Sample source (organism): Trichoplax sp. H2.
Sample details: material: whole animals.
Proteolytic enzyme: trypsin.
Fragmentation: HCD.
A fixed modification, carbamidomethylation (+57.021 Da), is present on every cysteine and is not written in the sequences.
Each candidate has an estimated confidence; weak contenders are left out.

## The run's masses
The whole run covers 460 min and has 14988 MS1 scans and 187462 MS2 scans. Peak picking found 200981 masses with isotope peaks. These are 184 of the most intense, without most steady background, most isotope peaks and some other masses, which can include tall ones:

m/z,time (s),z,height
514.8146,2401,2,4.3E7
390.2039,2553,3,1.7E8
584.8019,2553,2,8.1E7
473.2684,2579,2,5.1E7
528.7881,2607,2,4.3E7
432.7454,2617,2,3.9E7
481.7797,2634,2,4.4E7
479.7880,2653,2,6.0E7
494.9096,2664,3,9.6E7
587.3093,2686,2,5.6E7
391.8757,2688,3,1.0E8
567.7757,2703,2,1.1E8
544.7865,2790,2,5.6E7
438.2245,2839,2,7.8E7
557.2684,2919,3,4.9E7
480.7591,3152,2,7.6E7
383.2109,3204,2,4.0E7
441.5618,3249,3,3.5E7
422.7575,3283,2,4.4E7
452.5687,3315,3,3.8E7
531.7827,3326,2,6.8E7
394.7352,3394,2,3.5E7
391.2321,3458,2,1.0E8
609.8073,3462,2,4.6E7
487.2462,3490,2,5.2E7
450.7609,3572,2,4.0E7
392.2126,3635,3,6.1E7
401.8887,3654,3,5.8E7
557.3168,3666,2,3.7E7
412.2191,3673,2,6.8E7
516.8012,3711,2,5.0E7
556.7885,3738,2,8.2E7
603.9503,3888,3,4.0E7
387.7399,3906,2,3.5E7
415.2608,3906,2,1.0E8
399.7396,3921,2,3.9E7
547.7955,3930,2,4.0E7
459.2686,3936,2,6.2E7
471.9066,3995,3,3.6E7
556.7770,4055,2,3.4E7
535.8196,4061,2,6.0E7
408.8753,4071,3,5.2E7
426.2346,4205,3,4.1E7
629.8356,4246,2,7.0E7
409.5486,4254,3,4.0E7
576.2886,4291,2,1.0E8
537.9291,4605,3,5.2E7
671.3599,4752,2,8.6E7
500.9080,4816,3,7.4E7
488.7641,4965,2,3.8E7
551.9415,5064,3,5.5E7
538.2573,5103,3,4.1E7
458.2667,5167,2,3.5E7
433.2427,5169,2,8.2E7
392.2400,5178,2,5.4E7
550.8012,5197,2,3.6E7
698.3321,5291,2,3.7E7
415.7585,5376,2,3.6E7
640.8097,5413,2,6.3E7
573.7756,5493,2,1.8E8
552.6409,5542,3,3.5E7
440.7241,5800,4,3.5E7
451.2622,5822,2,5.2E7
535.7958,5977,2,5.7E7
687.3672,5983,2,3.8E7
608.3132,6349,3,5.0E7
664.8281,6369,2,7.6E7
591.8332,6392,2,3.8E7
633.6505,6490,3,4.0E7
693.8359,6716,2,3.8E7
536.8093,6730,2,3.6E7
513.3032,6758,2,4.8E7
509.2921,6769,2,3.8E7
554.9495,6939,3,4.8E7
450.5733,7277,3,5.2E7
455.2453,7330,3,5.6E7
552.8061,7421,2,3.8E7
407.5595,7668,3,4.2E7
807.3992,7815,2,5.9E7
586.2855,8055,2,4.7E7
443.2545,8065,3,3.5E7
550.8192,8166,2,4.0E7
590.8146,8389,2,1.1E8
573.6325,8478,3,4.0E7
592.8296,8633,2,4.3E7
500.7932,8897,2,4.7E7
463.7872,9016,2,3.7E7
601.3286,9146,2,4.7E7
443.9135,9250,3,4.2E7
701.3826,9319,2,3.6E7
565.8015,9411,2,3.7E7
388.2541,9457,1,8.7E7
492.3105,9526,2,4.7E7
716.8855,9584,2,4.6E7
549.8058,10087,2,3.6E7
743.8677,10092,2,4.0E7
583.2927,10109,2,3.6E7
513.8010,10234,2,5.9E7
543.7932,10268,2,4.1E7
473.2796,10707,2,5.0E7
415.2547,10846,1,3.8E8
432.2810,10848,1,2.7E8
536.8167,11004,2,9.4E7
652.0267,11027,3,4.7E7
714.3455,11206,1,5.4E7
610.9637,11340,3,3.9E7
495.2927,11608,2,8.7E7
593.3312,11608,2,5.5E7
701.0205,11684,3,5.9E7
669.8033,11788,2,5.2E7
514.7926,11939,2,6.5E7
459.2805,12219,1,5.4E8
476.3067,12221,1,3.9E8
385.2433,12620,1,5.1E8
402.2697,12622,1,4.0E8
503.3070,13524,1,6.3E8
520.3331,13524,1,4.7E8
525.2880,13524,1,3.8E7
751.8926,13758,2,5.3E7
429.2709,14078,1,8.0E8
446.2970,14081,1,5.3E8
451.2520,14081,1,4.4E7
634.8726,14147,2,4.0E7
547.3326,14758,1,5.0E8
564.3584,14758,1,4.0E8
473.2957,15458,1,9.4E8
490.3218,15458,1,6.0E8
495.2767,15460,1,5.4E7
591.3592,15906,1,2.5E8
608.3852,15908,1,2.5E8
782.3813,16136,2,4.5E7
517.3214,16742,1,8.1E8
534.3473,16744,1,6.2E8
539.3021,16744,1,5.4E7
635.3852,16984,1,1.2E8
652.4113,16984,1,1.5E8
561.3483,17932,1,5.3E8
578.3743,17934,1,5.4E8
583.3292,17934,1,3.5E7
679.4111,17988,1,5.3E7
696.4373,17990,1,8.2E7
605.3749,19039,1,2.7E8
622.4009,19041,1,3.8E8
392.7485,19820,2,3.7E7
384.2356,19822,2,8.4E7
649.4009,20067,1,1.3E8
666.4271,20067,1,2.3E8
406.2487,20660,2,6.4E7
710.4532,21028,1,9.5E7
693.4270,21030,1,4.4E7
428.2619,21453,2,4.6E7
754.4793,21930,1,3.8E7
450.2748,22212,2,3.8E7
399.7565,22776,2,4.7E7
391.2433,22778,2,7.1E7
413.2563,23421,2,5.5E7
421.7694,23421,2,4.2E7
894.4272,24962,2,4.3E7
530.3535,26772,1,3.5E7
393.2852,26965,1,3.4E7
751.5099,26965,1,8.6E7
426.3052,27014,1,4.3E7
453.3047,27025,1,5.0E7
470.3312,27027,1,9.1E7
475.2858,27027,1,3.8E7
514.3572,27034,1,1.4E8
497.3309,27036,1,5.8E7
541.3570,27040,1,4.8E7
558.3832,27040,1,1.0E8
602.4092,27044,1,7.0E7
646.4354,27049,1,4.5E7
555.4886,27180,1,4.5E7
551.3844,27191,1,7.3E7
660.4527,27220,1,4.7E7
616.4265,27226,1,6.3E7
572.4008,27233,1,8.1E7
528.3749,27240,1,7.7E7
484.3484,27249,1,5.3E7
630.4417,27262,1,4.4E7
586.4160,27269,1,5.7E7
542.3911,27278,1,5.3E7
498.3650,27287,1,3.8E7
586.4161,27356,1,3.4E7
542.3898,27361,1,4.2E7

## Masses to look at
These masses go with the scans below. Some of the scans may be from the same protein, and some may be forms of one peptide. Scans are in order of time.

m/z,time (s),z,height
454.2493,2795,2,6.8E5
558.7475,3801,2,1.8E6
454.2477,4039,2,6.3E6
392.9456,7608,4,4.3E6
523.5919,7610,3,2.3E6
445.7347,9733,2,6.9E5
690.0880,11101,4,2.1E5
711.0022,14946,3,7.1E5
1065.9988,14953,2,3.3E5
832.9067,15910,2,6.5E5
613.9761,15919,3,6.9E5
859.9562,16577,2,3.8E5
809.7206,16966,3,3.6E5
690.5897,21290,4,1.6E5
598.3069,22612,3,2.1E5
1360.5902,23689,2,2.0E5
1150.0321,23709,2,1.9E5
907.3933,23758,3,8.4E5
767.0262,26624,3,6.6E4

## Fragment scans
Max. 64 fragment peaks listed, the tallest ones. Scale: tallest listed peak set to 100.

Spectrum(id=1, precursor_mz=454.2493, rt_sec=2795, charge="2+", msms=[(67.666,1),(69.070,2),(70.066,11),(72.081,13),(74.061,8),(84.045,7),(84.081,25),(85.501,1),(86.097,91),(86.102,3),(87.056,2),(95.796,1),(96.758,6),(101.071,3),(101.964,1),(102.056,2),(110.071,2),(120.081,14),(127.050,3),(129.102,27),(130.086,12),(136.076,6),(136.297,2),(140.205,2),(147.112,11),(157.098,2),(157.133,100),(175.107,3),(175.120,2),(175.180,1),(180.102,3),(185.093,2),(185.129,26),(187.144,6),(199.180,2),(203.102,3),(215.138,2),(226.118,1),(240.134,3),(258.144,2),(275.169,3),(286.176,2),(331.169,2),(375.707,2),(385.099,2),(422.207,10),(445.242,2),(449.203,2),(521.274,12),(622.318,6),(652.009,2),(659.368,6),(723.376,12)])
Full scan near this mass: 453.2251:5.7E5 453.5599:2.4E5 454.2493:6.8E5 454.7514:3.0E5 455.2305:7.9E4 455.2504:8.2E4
Annotated peaks:
147.112,y1 +K
275.169,y2 +Q
422.207,y3 +M[Oxidation]
521.274,y4 +V
622.318,y5 +T
723.376,y6 +T
185.129,b2 +AI
286.176,b3 +T
129.102,y1-H2O
130.086,y1-NH3
258.144,y2-NH3
659.368,y6-CH4SO
157.133,a2
445.242,precursor-H2O++
175.107,TT-CO internal
185.093,TT-H2O internal
187.144,IT-CO internal
203.102,TT internal
215.138,IT internal
449.203,TTVM[Oxidation] internal
72.081,imm V
74.061,imm T
84.045,imm Q-NH3
84.081,imm K-NH3
86.097,imm L/I
101.071,imm Q
Peptide: AITTVM[Oxidation]QK [99%]
From: glutamate carboxypeptidase II (TRIADDRAFT_64334, B3SAI0, Trichoplax adhaerens)

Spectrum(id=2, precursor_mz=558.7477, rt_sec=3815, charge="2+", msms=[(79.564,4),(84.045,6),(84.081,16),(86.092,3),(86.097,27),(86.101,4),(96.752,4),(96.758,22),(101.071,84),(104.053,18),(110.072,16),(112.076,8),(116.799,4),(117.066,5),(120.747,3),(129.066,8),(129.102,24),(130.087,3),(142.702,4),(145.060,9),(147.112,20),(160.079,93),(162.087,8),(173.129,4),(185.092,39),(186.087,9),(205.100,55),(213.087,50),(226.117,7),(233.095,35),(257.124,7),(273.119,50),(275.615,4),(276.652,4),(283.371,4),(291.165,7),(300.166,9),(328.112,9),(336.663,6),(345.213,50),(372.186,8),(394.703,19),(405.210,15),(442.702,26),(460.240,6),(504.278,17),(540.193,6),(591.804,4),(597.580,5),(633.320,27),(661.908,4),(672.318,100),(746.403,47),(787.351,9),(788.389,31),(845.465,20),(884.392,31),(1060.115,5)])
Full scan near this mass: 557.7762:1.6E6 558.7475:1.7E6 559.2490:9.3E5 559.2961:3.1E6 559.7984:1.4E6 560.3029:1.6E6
Annotated peaks:
147.112,y1 +K
345.213,y3 +PT
460.240,y4 +D
672.318,y6 +PD
336.663,y6++
787.351,y7 +D
884.392,y8 +P
442.702,y8++
233.095,b2 +MT
129.102,y1-H2O
130.087,y1-NH3
205.100,a2
328.112,DPD internal
540.193,PDPDD internal
84.081,imm K-NH3
104.053,imm M
Peptide: MTPDPDDPTK [99%]
From: glutamate carboxypeptidase II (TRIADDRAFT_64334, B3SAI0, Trichoplax adhaerens)
Probable co-eluting peptide: SGQVLEVNGSK, 2+, precursor 559.30. Ions: b2 145.060, b3 273.119, y3 291.165, b4 372.186, y4 405.210, y5 504.278, y6 633.320, y7 746.403, y8 845.465

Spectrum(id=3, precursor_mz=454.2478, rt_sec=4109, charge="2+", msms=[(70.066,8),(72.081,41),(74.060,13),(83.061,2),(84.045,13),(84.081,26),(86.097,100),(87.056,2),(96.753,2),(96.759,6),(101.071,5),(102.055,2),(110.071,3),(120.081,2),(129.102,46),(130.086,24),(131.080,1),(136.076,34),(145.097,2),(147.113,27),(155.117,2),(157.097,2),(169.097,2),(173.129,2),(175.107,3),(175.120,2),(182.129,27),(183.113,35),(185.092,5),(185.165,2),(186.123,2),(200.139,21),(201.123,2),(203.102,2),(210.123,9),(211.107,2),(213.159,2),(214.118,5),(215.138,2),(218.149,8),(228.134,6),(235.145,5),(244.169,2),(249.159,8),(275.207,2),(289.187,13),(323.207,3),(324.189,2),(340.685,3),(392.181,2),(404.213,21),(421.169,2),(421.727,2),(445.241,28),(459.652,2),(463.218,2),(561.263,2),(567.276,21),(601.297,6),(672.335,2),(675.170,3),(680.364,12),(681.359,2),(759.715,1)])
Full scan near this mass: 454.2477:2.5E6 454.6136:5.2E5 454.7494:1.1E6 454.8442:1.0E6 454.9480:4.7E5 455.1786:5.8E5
Annotated peaks:
147.113,y1 +K
218.149,y2 +A
289.187,y3 +A
404.213,y4 +D
567.276,y5 +Y
680.364,y6 +L
340.685,y6++
228.134,b2 +QV
129.102,y1-H2O
130.086,y1-NH3
201.123,y2-NH3
210.123,b2-H2O
211.107,b2-NH3
323.207,b3-H2O
324.189,b3-NH3
601.297,b5-H2O
672.335,b6-H2O
101.071,a1
200.139,a2
445.241,precursor-H2O++
185.165,VL-CO internal
213.159,VL internal
392.181,LYD internal
421.169,YDAA internal
463.218,LYDA internal
72.081,imm V
84.045,imm Q-NH3
84.081,imm K-NH3
86.097,imm L/I
136.076,imm Y
Peptide: QVLYDAAK [99%]
From: glutamate carboxypeptidase II (TRIADDRAFT_64334, B3SAI0, Trichoplax adhaerens)

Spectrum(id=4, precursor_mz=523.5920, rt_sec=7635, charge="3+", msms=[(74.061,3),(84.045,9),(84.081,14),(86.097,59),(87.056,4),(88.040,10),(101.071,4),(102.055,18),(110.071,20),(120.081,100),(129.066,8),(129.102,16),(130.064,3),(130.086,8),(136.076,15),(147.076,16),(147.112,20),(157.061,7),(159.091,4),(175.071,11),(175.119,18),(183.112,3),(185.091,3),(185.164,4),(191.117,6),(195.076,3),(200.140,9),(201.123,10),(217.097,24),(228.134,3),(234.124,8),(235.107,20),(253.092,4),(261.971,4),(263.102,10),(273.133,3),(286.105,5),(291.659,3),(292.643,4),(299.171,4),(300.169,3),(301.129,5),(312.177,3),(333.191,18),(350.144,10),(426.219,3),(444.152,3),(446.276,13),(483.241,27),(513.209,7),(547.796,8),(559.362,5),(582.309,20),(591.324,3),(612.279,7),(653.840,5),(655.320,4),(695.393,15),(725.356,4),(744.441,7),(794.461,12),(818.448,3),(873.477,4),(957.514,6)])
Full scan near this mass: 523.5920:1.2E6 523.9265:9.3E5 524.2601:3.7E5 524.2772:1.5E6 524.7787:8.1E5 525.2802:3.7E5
Annotated peaks:
175.119,y1 +R
312.177,y2 +H
426.219,y3 +N
483.241,y4 +G
582.309,y5 +V
291.659,y5++
695.393,y6 +L
794.461,y7 +V
547.796,y9++ +HY
653.840,y11++ +PD
263.102,b2 +FD
235.107,a2
253.092,DH internal
273.133,HY-CO internal
301.129,HY internal
350.144,PDH internal
513.209,PDHY internal
612.279,PDHYV internal
725.356,PDHYVL internal
86.097,imm L/I
87.056,imm N
88.040,imm D
110.071,imm H
120.081,imm F
136.076,imm Y
Peptide: FDPDHYVLVGNHR [99%]
From: glutamate carboxypeptidase II (TRIADDRAFT_64334, B3SAI0, Trichoplax adhaerens)
Probable co-eluting peptide: SSENAILWK, 2+, precursor 524.28. Ions: y1 147.112, b2 175.071, y2 333.191, y3 446.276, y4 559.362, y6 744.441, y7 873.477

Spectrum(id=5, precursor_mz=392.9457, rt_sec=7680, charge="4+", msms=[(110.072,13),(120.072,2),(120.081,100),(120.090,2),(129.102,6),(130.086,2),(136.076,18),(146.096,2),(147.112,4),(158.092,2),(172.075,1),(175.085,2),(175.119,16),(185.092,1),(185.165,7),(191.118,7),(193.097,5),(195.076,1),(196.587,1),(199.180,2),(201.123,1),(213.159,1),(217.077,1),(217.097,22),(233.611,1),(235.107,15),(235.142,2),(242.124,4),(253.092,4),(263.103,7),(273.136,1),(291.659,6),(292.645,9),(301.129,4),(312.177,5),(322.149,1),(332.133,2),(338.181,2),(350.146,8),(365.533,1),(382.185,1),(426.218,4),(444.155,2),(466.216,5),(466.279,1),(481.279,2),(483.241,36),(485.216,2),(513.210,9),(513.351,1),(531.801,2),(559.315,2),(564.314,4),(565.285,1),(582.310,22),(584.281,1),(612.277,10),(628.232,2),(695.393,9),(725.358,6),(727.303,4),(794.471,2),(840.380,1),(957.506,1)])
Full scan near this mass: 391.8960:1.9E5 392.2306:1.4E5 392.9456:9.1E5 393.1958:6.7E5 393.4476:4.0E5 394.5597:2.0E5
Same neutral mass as scan 4, in a different charge state. Shared peaks include scan 4's b2, y1, y2, y3, y4, y5, y5++ and y6.
Annotated peaks:
175.119,y1 +R
312.177,y2 +H
426.218,y3 +N
483.241,y4 +G
242.124,y4++
582.310,y5 +V
291.659,y5++
695.393,y6 +L
365.533,y9+++ +HYV
263.103,b2 +FD
158.092,y1-NH3
466.216,y4-NH3
233.611,y4-NH3++
565.285,y5-NH3
235.107,a2
185.165,VL-CO internal
213.159,VL internal
253.092,DH internal
273.136,HY-CO internal
301.129,HY internal
350.146,PDH internal
513.210,PDHY internal
612.277,PDHYV internal
725.358,PDHYVL internal
110.072,imm H
120.081,imm F
136.076,imm Y
Peptide: FDPDHYVLVGNHR [99%]
From: glutamate carboxypeptidase II (TRIADDRAFT_64334, B3SAI0, Trichoplax adhaerens)

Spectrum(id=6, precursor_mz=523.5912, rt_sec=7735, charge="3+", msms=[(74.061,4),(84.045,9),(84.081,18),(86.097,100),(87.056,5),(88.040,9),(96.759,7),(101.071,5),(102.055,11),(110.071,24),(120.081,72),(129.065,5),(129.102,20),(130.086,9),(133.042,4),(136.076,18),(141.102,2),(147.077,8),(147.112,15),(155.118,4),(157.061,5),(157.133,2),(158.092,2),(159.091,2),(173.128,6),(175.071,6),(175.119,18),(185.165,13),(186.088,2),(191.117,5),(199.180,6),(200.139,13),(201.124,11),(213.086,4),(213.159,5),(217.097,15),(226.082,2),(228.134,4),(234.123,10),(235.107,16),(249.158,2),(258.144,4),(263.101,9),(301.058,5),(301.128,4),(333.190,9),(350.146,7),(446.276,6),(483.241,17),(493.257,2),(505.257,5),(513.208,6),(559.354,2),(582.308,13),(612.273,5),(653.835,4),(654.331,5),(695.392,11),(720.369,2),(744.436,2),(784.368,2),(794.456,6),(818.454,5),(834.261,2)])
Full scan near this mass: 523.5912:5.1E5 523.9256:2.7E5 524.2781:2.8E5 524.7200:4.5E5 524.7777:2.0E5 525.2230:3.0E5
Same neutral mass as scan 5, at another charge. Shared peaks include scan 5's b2, y1, y4, y5 and y6.
Annotated peaks:
175.119,y1 +R
483.241,y4 +GNH
582.308,y5 +V
695.392,y6 +L
794.456,y7 +V
653.835,y11++
263.101,b2 +FD
158.092,y1-NH3
235.107,a2
185.165,VL-CO internal
213.086,DP internal
213.159,VL internal
301.128,HY internal
350.146,PDH internal
513.208,PDHY internal
612.273,PDHYV internal
86.097,imm L/I
87.056,imm N
88.040,imm D
110.071,imm H
120.081,imm F
136.076,imm Y
654.331,y11++ isotope
Peptide: FDPDHYVLVGNHR [99%]
From: glutamate carboxypeptidase II (TRIADDRAFT_64334, B3SAI0, Trichoplax adhaerens)

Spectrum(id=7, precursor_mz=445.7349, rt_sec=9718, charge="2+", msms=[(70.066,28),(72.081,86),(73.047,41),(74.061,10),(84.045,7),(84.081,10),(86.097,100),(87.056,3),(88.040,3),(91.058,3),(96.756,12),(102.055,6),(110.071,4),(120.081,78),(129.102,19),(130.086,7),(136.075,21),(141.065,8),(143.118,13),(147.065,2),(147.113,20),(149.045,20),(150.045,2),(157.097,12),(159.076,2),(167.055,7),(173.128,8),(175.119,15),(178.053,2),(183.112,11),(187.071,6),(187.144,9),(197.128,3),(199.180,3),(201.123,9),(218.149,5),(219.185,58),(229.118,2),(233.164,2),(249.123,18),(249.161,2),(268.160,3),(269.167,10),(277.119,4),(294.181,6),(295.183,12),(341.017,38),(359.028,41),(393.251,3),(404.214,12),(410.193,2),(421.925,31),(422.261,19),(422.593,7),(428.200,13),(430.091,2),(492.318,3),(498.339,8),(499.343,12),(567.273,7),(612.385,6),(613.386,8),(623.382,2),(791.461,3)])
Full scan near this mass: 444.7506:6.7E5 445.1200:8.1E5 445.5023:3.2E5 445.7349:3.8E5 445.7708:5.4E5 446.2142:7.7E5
Compared with scan 3, the neutral mass is about 17.03 Da lighter. Shared peaks include scan 3's y1, y2, y4 and y5.
Annotated peaks:
147.113,y1 +K
218.149,y2 +A
404.214,y4 +DA
567.273,y5 +Y
129.102,y1-H2O
130.086,y1-NH3
201.123,y2-NH3
84.045,a1
183.112,a2
72.081,imm V
84.081,imm K-NH3
86.097,imm L/I
88.040,imm D
136.075,imm Y
Peptide: [Gln->pyro-Glu]-QVLYDAAK [95%]
From: glutamate carboxypeptidase II (TRIADDRAFT_64334, B3SAI0, Trichoplax adhaerens)

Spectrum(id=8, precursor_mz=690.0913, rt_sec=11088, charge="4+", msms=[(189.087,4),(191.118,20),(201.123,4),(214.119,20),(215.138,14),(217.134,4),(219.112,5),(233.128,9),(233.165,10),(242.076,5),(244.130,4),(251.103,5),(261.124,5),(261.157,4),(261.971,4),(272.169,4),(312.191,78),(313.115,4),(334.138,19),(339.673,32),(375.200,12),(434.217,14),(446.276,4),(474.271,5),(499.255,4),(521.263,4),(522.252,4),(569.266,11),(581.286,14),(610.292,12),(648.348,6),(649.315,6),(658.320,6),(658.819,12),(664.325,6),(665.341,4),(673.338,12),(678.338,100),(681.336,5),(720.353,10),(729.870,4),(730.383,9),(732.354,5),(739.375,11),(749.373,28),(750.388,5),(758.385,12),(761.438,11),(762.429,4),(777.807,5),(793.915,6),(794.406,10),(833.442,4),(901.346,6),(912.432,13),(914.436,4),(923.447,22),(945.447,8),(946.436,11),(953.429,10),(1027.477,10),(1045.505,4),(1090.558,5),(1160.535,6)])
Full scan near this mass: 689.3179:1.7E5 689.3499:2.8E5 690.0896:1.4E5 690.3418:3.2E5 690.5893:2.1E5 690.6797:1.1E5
Annotated peaks:
434.217,y3 +MQR
581.286,y4 +F
678.338,y5 +P
339.673,y5++
749.373,y6 +A
912.432,y7 +Y
1027.477,y8 +D
499.255,b5
673.338,b13++
729.870,b14++ +L
758.385,b15++ +G
793.915,b16++ +A
923.447,b19++ +GSD
732.354,y6-NH3
664.325,b13-H2O++
914.436,b19-H2O++
244.130,VGS internal
Peptide: KPSADKSQPYVGSLGAGSDYAPFMQR [90%]
From: glutamate carboxypeptidase II (TRIADDRAFT_64334, B3SAI0, Trichoplax adhaerens)

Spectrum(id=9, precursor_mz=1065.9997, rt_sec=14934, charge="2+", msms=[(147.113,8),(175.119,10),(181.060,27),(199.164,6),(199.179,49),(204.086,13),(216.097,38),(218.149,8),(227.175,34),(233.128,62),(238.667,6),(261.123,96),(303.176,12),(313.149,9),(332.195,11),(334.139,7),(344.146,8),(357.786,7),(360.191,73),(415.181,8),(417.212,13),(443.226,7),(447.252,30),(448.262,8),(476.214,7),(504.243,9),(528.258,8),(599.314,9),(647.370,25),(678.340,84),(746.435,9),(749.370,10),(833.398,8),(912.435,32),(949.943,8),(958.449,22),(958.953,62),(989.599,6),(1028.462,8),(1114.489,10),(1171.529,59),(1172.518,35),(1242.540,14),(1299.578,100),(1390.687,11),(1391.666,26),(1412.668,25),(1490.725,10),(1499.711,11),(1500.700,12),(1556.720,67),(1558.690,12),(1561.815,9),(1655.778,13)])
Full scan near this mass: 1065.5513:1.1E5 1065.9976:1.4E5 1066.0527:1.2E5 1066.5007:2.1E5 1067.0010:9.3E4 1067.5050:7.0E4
Against scan 8, the neutral mass is about 626.35 Da lighter. The peaks in common include that scan's y5, y6 and y7.
Annotated peaks:
175.119,y1 +R
303.176,y2 +Q
678.340,y5 +PFM
749.370,y6 +A
912.435,y7 +Y
1114.489,y9 +SD
1171.529,y10 +G
1242.540,y11 +A
1299.578,y12 +G
1412.668,y13 +L
1499.711,y14 +S
1556.720,y15 +G
1655.778,y16 +V
958.449,y18++ +PY
216.097,b2 +SQ
313.149,b3 +P
476.214,b4 +Y
949.943,y18-NH3++
233.128,PY-CO internal
261.123,PY internal
360.191,PYV internal
417.212,PYVG internal
504.243,PYVGS internal
Peptide: SQPYVGSLGAGSDYAPFMQR [99%]
From: glutamate carboxypeptidase II (TRIADDRAFT_64334, B3SAI0, Trichoplax adhaerens)

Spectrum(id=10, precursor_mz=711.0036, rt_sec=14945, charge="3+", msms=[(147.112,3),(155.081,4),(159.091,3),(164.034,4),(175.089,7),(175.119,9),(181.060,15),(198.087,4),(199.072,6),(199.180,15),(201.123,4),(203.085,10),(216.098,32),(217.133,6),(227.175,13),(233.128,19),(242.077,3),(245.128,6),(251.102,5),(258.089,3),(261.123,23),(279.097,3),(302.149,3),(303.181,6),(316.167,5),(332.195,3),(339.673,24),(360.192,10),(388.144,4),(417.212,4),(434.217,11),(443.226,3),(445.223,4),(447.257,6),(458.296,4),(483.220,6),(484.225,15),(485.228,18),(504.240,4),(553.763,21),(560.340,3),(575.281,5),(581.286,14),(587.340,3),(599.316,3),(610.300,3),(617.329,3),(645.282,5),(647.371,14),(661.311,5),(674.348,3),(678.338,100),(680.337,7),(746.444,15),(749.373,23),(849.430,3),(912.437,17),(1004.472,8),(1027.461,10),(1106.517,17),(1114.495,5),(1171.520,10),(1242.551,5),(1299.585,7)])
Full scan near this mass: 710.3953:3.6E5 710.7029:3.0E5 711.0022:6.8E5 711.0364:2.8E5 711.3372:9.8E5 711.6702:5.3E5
Same neutral mass as scan 9, at another charge and at about the same time. Shared peaks include that scan's y2, y5, y6, y7, y9, y10, y11 and y12.
Annotated peaks:
175.119,y1 +R
303.181,y2 +Q
434.217,y3 +M
581.286,y4 +F
678.338,y5 +P
339.673,y5++
749.373,y6 +A
912.437,y7 +Y
1027.461,y8 +D
1114.495,y9 +S
1171.520,y10 +G
1242.551,y11 +A
1299.585,y12 +G
216.098,b2 +SQ
575.281,b5 +PYV
661.311,y5-NH3
198.087,b2-H2O
199.072,b2-NH3
201.123,SL internal
217.133,PF-CO internal
233.128,PY-CO internal
245.128,PF internal
251.102,DY-CO internal
261.123,PY internal
279.097,DY internal
316.167,APF internal
360.192,PYV internal
417.212,PYVG internal
617.329,PYVGSL internal
Peptide: SQPYVGSLGAGSDYAPFMQR [99%]
From: glutamate carboxypeptidase II (TRIADDRAFT_64334, B3SAI0, Trichoplax adhaerens)
Probable co-eluting peptide: LIVEDAVNDDNSVVSLTQAK, 3+, precursor 710.70. Ions: y1 147.112, b2 227.175, y4 447.257, y5 560.340, y6 647.371, y7 746.444

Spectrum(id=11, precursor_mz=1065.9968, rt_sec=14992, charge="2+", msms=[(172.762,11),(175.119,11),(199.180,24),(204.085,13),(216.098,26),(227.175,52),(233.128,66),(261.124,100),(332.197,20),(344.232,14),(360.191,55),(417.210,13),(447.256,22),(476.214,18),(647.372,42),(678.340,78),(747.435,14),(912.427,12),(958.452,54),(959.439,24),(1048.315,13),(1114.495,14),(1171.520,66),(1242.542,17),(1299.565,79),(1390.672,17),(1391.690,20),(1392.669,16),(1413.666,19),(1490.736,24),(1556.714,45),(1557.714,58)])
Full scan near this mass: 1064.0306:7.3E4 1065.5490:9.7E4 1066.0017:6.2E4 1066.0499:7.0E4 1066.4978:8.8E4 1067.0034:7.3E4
Same precursor as scan 9. The peaks in common include that scan's b4, y1, y5, y9, y10, y12, y15 and y18++.
Annotated peaks:
175.119,y1 +R
678.340,y5
1114.495,y9
1171.520,y10 +G
1299.565,y12 +GA
1556.714,y15 +GSL
958.452,y18++ +PYV
216.098,b2 +SQ
476.214,b4 +PY
360.191,PYV internal
417.210,PYVG internal
1557.714,y15 isotope
Peptide: SQPYVGSLGAGSDYAPFMQR [99%]
From: glutamate carboxypeptidase II (TRIADDRAFT_64334, B3SAI0, Trichoplax adhaerens)

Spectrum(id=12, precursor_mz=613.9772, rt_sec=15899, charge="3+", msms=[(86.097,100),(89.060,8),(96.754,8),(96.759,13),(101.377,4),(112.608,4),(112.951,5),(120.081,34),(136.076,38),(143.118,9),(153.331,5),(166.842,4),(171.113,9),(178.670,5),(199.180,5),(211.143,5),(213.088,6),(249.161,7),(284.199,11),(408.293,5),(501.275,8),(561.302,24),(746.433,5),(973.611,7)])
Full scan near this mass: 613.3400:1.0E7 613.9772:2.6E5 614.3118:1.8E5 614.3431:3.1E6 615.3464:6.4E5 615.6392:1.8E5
Annotated peaks:
561.302,y5
171.113,b2 +GL
284.199,b3 +I
143.118,a2
213.088,DP internal
86.097,imm L/I
136.076,imm Y
Peptide: GLILYSDPADYAPPGYK [60%] / none of these [40%]
From: glutamate carboxypeptidase II (TRIADDRAFT_64334, B3SAI0, Trichoplax adhaerens), if the peptide is right

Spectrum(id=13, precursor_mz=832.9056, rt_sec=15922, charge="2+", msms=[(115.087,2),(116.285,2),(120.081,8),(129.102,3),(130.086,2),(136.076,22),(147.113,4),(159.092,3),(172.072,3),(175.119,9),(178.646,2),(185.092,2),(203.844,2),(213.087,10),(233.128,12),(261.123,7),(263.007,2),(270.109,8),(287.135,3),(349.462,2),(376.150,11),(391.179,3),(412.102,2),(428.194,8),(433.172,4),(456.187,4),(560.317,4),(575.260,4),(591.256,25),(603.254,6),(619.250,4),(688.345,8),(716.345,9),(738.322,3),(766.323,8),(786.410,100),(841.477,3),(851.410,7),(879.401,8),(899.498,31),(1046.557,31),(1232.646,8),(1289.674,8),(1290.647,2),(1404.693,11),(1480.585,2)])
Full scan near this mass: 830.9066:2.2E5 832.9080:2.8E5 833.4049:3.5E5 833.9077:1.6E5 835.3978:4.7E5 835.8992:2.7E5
Annotated peaks:
175.119,y1 +R
560.317,y5
786.410,y7 +PE
899.498,y8 +L
1046.557,y9 +F
1232.646,y10 +W
1289.674,y11 +G
1404.693,y12 +D
261.123,b2 +YP
376.150,b3 +D
433.172,b4 +G
619.250,b5 +W
766.323,b6 +F
879.401,b7 +L
233.128,a2
591.256,a5
738.322,a6
851.410,a7
185.092,PD-CO internal
213.087,PD internal
270.109,PDG internal
391.179,GWF internal
456.187,PDGW internal
603.254,PDGWF internal
716.345,PDGWFL internal
120.081,imm F
136.076,imm Y
159.092,imm W
Peptide: YPDGWFLPETGVQR [99%]
From: glutamate carboxypeptidase II (TRIADDRAFT_64334, B3SAI0, Trichoplax adhaerens)

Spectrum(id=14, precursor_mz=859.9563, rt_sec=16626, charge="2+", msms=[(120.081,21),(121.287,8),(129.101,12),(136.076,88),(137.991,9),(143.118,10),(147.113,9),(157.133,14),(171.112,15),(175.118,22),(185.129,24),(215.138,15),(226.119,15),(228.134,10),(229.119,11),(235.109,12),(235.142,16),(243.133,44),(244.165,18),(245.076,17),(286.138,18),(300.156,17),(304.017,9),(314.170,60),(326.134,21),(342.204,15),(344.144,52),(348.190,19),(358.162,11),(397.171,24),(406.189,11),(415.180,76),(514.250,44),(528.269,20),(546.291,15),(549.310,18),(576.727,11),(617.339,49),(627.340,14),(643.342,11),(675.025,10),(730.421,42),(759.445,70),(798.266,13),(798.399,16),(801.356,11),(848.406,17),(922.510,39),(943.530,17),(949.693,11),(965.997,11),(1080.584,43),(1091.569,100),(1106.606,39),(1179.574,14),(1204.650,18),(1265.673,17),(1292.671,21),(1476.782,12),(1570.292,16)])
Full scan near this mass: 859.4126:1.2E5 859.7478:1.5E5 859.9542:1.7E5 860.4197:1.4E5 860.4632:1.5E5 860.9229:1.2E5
Annotated peaks:
175.118,y1 +R
617.339,y6
730.421,y7 +I
943.530,y9 +NV
1106.606,y10 +Y
1292.671,y12 +DA
1476.782,y14 +AL
243.133,b2 +IE
314.170,b3 +A
215.138,a2
300.156,ALD internal
136.076,imm Y
Peptide: IEALDAYNVIGTINGR [99%]
From: glutamate carboxypeptidase II (TRIADDRAFT_64334, B3SAI0, Trichoplax adhaerens)

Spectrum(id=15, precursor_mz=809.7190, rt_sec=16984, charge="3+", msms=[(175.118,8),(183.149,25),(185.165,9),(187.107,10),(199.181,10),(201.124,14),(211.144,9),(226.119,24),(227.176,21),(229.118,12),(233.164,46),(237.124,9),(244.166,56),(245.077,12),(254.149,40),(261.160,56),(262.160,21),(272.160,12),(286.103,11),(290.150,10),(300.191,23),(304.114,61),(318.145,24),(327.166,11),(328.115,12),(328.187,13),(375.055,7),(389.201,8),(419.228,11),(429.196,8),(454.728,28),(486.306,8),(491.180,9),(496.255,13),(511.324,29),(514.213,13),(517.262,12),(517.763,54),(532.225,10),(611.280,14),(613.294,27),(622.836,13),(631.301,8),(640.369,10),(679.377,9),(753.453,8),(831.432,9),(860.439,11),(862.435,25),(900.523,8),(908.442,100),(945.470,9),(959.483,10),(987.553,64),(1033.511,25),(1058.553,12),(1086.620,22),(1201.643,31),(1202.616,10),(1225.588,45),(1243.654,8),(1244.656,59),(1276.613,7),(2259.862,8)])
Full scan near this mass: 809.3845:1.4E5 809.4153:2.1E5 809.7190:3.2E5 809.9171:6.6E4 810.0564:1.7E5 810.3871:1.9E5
Annotated peaks:
175.118,y1 +R
496.255,y4 +SAY
611.280,y5 +D
908.442,y8 +PSI
454.728,y8++
1225.588,y11 +PGY
613.294,y11++
272.160,b3 +GTL
419.228,b4 +F
254.149,b3-H2O
244.166,a3
318.145,PGY internal
327.166,PQT internal
Peptide: GTLFLGDGDPQTPGYPSIDSAYR [90%]
From: glutamate carboxypeptidase II (TRIADDRAFT_64334, B3SAI0, Trichoplax adhaerens)
Probable co-eluting peptide: TSDLDVSFIEGPIPK, 2+, precursor 809.42. Ions: b3 304.114, y5 511.324, b5 532.225, y6 640.369, y7 753.453, y8 900.523, y9 987.553, y10 1086.620, y11 1201.643

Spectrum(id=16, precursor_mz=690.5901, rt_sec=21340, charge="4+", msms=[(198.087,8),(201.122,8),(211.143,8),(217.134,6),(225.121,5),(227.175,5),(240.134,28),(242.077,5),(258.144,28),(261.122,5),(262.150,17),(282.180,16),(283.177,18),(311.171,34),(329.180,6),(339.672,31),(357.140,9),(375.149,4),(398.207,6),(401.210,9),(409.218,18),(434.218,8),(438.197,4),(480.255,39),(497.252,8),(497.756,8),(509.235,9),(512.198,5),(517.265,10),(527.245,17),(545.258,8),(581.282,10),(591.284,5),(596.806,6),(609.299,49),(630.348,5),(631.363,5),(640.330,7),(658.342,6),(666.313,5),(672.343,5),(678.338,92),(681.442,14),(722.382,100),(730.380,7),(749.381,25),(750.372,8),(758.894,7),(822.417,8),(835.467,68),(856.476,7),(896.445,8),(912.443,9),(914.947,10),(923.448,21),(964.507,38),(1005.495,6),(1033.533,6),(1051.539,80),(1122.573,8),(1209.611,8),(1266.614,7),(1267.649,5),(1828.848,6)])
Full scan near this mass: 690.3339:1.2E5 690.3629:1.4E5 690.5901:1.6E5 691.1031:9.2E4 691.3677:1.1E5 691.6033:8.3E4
Annotated peaks:
434.218,y3 +MQR
581.282,y4 +F
678.338,y5 +P
339.672,y5++
749.381,y6 +A
912.443,y7 +Y
1266.614,y24++
401.210,b11+++
822.417,b17++
923.448,b19++ +SD
1828.848,b19-NH3
914.947,b19-NH3++
240.134,GSL-H2O internal
258.144,GSL internal
329.180,SLGA internal
Peptide: KPSADKSQPYVGSLGAGSDYAPFMQR at M+2 [90%]
From: glutamate carboxypeptidase II (TRIADDRAFT_64334, B3SAI0, Trichoplax adhaerens)

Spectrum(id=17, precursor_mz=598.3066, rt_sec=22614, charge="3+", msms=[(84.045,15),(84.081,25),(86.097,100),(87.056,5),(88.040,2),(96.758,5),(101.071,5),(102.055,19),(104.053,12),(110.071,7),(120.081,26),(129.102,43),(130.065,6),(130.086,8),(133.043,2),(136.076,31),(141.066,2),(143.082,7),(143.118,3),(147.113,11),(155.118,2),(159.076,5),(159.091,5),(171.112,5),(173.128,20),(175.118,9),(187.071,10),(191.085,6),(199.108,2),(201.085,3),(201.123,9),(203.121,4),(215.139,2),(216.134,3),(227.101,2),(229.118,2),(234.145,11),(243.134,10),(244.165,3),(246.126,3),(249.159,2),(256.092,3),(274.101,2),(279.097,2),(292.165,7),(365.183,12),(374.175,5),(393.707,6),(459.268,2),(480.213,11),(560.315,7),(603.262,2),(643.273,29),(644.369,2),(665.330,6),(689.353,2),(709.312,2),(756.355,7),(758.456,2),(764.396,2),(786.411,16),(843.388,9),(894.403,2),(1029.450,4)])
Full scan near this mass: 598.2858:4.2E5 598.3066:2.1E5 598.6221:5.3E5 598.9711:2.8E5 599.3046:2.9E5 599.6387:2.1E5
Compared with scan 13, this peptide measures about 128.10 Da heavier. The peaks in common include that scan's y1, y5 and y7.
Annotated peaks:
175.118,y1 +R
459.268,y4 +GVQ
560.315,y5 +T
689.353,y6 +E
786.411,y7 +P
393.707,y7++
292.165,b2 +KY
374.175,b6++
894.403,b7 +F
84.045,imm E-H2O
84.081,imm K-NH3
86.097,imm L/I
88.040,imm D
101.071,imm Q
102.055,imm E
120.081,imm F
136.076,imm Y
159.091,imm W
Peptide: KYPDGWFLPETGVQR [99%]
From: glutamate carboxypeptidase II (TRIADDRAFT_64334, B3SAI0, Trichoplax adhaerens)

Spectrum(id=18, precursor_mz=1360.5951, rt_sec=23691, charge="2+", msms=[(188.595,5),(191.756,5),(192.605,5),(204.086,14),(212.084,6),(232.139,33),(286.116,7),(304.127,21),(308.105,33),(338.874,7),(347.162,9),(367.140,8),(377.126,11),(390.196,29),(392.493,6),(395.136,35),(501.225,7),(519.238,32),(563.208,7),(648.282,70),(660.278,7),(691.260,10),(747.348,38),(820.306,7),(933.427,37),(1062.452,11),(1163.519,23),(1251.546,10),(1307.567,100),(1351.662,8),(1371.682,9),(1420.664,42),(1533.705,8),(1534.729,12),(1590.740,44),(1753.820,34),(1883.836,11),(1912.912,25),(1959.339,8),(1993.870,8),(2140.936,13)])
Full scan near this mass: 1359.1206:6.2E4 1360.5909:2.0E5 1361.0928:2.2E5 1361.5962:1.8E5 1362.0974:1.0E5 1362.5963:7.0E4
Annotated peaks:
390.196,y3 +NEK
519.238,y4 +E
648.282,y5 +E
747.348,y6 +V
933.427,y7 +W
1163.519,y9 +TE
1307.567,y11 +GS
1420.664,y12 +I
1753.820,y15 +YGL
308.105,b2 +FC
395.136,b3 +S
501.225,y4-H2O
377.126,b3-H2O
563.208,b4-H2O
691.260,b6-H2O
820.306,b7-H2O
367.140,a3
Peptide: FCSWGAEEYGLIGSTEWVEENEK [99%]
From: glutamate carboxypeptidase II (TRIADDRAFT_64334, B3SAI0, Trichoplax adhaerens)

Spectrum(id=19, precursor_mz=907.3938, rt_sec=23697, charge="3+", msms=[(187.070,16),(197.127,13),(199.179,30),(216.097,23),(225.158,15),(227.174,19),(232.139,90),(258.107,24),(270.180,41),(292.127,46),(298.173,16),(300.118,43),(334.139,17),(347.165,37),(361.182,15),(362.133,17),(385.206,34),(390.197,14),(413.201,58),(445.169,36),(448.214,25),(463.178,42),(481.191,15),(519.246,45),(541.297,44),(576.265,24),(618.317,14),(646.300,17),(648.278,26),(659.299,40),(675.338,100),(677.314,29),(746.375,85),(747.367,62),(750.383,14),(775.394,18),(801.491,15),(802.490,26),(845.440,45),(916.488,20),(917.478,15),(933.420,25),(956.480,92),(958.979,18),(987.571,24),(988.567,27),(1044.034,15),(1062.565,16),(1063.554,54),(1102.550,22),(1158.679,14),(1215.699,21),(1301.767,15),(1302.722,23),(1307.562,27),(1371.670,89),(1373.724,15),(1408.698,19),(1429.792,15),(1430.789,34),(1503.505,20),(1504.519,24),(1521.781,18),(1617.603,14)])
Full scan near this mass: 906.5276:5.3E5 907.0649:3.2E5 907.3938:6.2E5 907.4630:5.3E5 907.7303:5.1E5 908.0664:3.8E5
The same neutral mass as scan 18, at another charge and at about the same time. The peaks in common include that scan's y3, y4, y5, y7 and y11.
Annotated peaks:
390.197,y3 +NEK
519.246,y4 +E
648.278,y5 +E
933.420,y7 +WV
1307.562,y11
Peptide: FCSWGAEEYGLIGSTEWVEENEK [60%] / none of these [40%]
From: glutamate carboxypeptidase II (TRIADDRAFT_64334, B3SAI0, Trichoplax adhaerens), if the peptide is right

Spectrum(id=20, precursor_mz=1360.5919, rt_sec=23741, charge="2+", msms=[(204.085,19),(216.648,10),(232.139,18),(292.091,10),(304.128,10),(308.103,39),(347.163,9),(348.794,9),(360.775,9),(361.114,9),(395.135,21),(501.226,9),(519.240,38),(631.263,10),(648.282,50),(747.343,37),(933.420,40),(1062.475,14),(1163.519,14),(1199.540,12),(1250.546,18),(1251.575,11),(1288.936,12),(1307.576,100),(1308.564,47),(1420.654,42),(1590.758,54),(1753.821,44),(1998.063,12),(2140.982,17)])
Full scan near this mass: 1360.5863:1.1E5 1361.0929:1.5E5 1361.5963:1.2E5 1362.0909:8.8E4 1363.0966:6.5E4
The same precursor as scan 18. Recurring here: scan 18's y4, y5, y6, y7, y9, y11, y12 and y15.
Annotated peaks:
519.240,y4
648.282,y5 +E
747.343,y6 +V
933.420,y7 +W
1062.475,y8 +E
1163.519,y9 +T
1250.546,y10 +S
1307.576,y11 +G
1420.654,y12 +I
1590.758,y14 +GL
1753.821,y15 +Y
308.103,b2 +FC
395.135,b3 +S
501.226,y4-H2O
631.263,y5-NH3
Peptide: FCSWGAEEYGLIGSTEWVEENEK [99%]
From: glutamate carboxypeptidase II (TRIADDRAFT_64334, B3SAI0, Trichoplax adhaerens)

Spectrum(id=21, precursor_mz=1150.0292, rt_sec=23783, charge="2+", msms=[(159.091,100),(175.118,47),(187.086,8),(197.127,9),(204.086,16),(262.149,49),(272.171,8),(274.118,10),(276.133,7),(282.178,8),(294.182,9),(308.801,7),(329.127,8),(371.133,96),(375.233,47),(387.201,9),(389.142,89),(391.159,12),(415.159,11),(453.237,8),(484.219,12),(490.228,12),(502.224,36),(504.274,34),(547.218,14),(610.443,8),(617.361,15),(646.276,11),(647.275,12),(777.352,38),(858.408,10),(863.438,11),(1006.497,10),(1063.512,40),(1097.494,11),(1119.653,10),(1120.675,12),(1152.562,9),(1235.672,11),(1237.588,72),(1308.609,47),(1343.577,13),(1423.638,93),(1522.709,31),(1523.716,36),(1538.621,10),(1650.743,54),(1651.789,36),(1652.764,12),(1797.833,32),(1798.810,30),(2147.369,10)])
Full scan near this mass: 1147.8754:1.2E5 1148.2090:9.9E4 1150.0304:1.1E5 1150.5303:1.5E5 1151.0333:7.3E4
Annotated peaks:
175.118,y1 +R
262.149,y2 +S
375.233,y3 +I
504.274,y4 +E
617.361,y5 +L
1006.497,y9
1063.512,y10 +G
1237.588,y12 +SS
1308.609,y13 +A
1423.638,y14 +D
1522.709,y15 +V
1797.833,y18 +FGA
389.142,b3 +DSW
502.224,b4 +I
777.352,b7 +FGA
371.133,b3-H2O
484.219,b4-H2O
858.408,b8-H2O
274.118,SW internal
276.133,FGA internal
387.201,SWI internal
159.091,imm W
1523.716,y15 isotope
Peptide: DSWIFGAVDASSGGSNMLEISR [90%]
From: glutamate carboxypeptidase II (TRIADDRAFT_64334, B3SAI0, Trichoplax adhaerens)

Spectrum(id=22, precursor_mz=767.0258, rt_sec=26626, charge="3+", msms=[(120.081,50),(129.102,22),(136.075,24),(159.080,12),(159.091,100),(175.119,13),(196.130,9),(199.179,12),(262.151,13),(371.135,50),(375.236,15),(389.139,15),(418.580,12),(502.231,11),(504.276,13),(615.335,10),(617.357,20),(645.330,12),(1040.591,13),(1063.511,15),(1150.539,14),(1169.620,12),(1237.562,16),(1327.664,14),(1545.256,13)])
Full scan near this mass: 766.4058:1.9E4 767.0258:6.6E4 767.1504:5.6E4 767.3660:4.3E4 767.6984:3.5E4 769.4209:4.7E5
Same neutral mass as scan 21, in a different charge state, but 47 min later. Shared peaks include scan 21's b4, y1, y2, y3, y4, y5, y10 and y12.
Annotated peaks:
175.119,y1 +R
262.151,y2 +S
375.236,y3 +I
504.276,y4 +E
617.357,y5 +L
1063.511,y10
1150.539,y11 +S
1237.562,y12 +S
389.139,b3 +DSW
502.231,b4 +I
371.135,b3-H2O
120.081,imm F
159.091,imm W
Peptide: DSWIFGAVDASSGGSNMLEISR [90%]
From: glutamate carboxypeptidase II (TRIADDRAFT_64334, B3SAI0, Trichoplax adhaerens)

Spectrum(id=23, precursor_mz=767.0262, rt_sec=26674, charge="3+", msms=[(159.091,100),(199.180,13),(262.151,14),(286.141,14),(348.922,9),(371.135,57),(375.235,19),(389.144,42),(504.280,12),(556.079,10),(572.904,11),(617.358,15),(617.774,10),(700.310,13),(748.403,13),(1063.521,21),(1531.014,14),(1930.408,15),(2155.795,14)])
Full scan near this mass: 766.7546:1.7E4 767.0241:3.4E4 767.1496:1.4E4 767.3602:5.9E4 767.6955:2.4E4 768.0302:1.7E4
The same precursor as scan 22. Shared peaks include scan 22's b3, y2, y3, y4, y5 and y10.
Annotated peaks:
262.151,y2 +SR
375.235,y3 +I
504.280,y4 +E
617.358,y5 +L
748.403,y6 +M
1063.521,y10
389.144,b3 +DSW
371.135,b3-H2O
286.141,AVD internal
159.091,imm W
Peptide: DSWIFGAVDASSGGSNMLEISR [90%]
From: glutamate carboxypeptidase II (TRIADDRAFT_64334, B3SAI0, Trichoplax adhaerens)

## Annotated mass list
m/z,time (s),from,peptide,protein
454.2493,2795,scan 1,AITTVM[Oxidation]QK,glutamate carboxypeptidase II (B3SAI0)
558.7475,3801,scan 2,MTPDPDDPTK,glutamate carboxypeptidase II (B3SAI0)
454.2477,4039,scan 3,QVLYDAAK,glutamate carboxypeptidase II (B3SAI0)
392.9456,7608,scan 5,FDPDHYVLVGNHR,glutamate carboxypeptidase II (B3SAI0)
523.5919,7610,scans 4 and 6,FDPDHYVLVGNHR,glutamate carboxypeptidase II (B3SAI0)
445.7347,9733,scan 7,[Gln->pyro-Glu]-QVLYDAAK,glutamate carboxypeptidase II (B3SAI0)
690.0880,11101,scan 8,KPSADKSQPYVGSLGAGSDYAPFMQR,glutamate carboxypeptidase II (B3SAI0)
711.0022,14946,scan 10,SQPYVGSLGAGSDYAPFMQR,glutamate carboxypeptidase II (B3SAI0)
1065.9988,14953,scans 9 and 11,SQPYVGSLGAGSDYAPFMQR,glutamate carboxypeptidase II (B3SAI0)
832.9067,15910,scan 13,YPDGWFLPETGVQR,glutamate carboxypeptidase II (B3SAI0)
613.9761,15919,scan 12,GLILYSDPADYAPPGYK (uncertain),"glutamate carboxypeptidase II (B3SAI0), if the peptide is right"
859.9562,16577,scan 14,IEALDAYNVIGTINGR,glutamate carboxypeptidase II (B3SAI0)
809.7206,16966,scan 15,GTLFLGDGDPQTPGYPSIDSAYR,glutamate carboxypeptidase II (B3SAI0)
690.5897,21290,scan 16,KPSADKSQPYVGSLGAGSDYAPFMQR at M+2,glutamate carboxypeptidase II (B3SAI0)
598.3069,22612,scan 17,KYPDGWFLPETGVQR,glutamate carboxypeptidase II (B3SAI0)
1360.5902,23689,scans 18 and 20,FCSWGAEEYGLIGSTEWVEENEK,glutamate carboxypeptidase II (B3SAI0)
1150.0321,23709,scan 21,DSWIFGAVDASSGGSNMLEISR,glutamate carboxypeptidase II (B3SAI0)
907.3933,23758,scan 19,FCSWGAEEYGLIGSTEWVEENEK (uncertain),"glutamate carboxypeptidase II (B3SAI0), if the peptide is right"
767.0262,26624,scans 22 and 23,DSWIFGAVDASSGGSNMLEISR,glutamate carboxypeptidase II (B3SAI0)

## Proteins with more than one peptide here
- Scans 1, 2, 3, 4, 5, 6, 7, 8, 9, 10, 11, 13, 14, 15, 16, 17, 18, 20, 21, 22 and 23: 12 peptides of glutamate carboxypeptidase II (TRIADDRAFT_64334, B3SAI0, Trichoplax adhaerens). These scans cover residues 171-208, 279-337, 348-370, 402-419 and 429-454 of its 670 residues. Scans 12 and 19 may belong here too.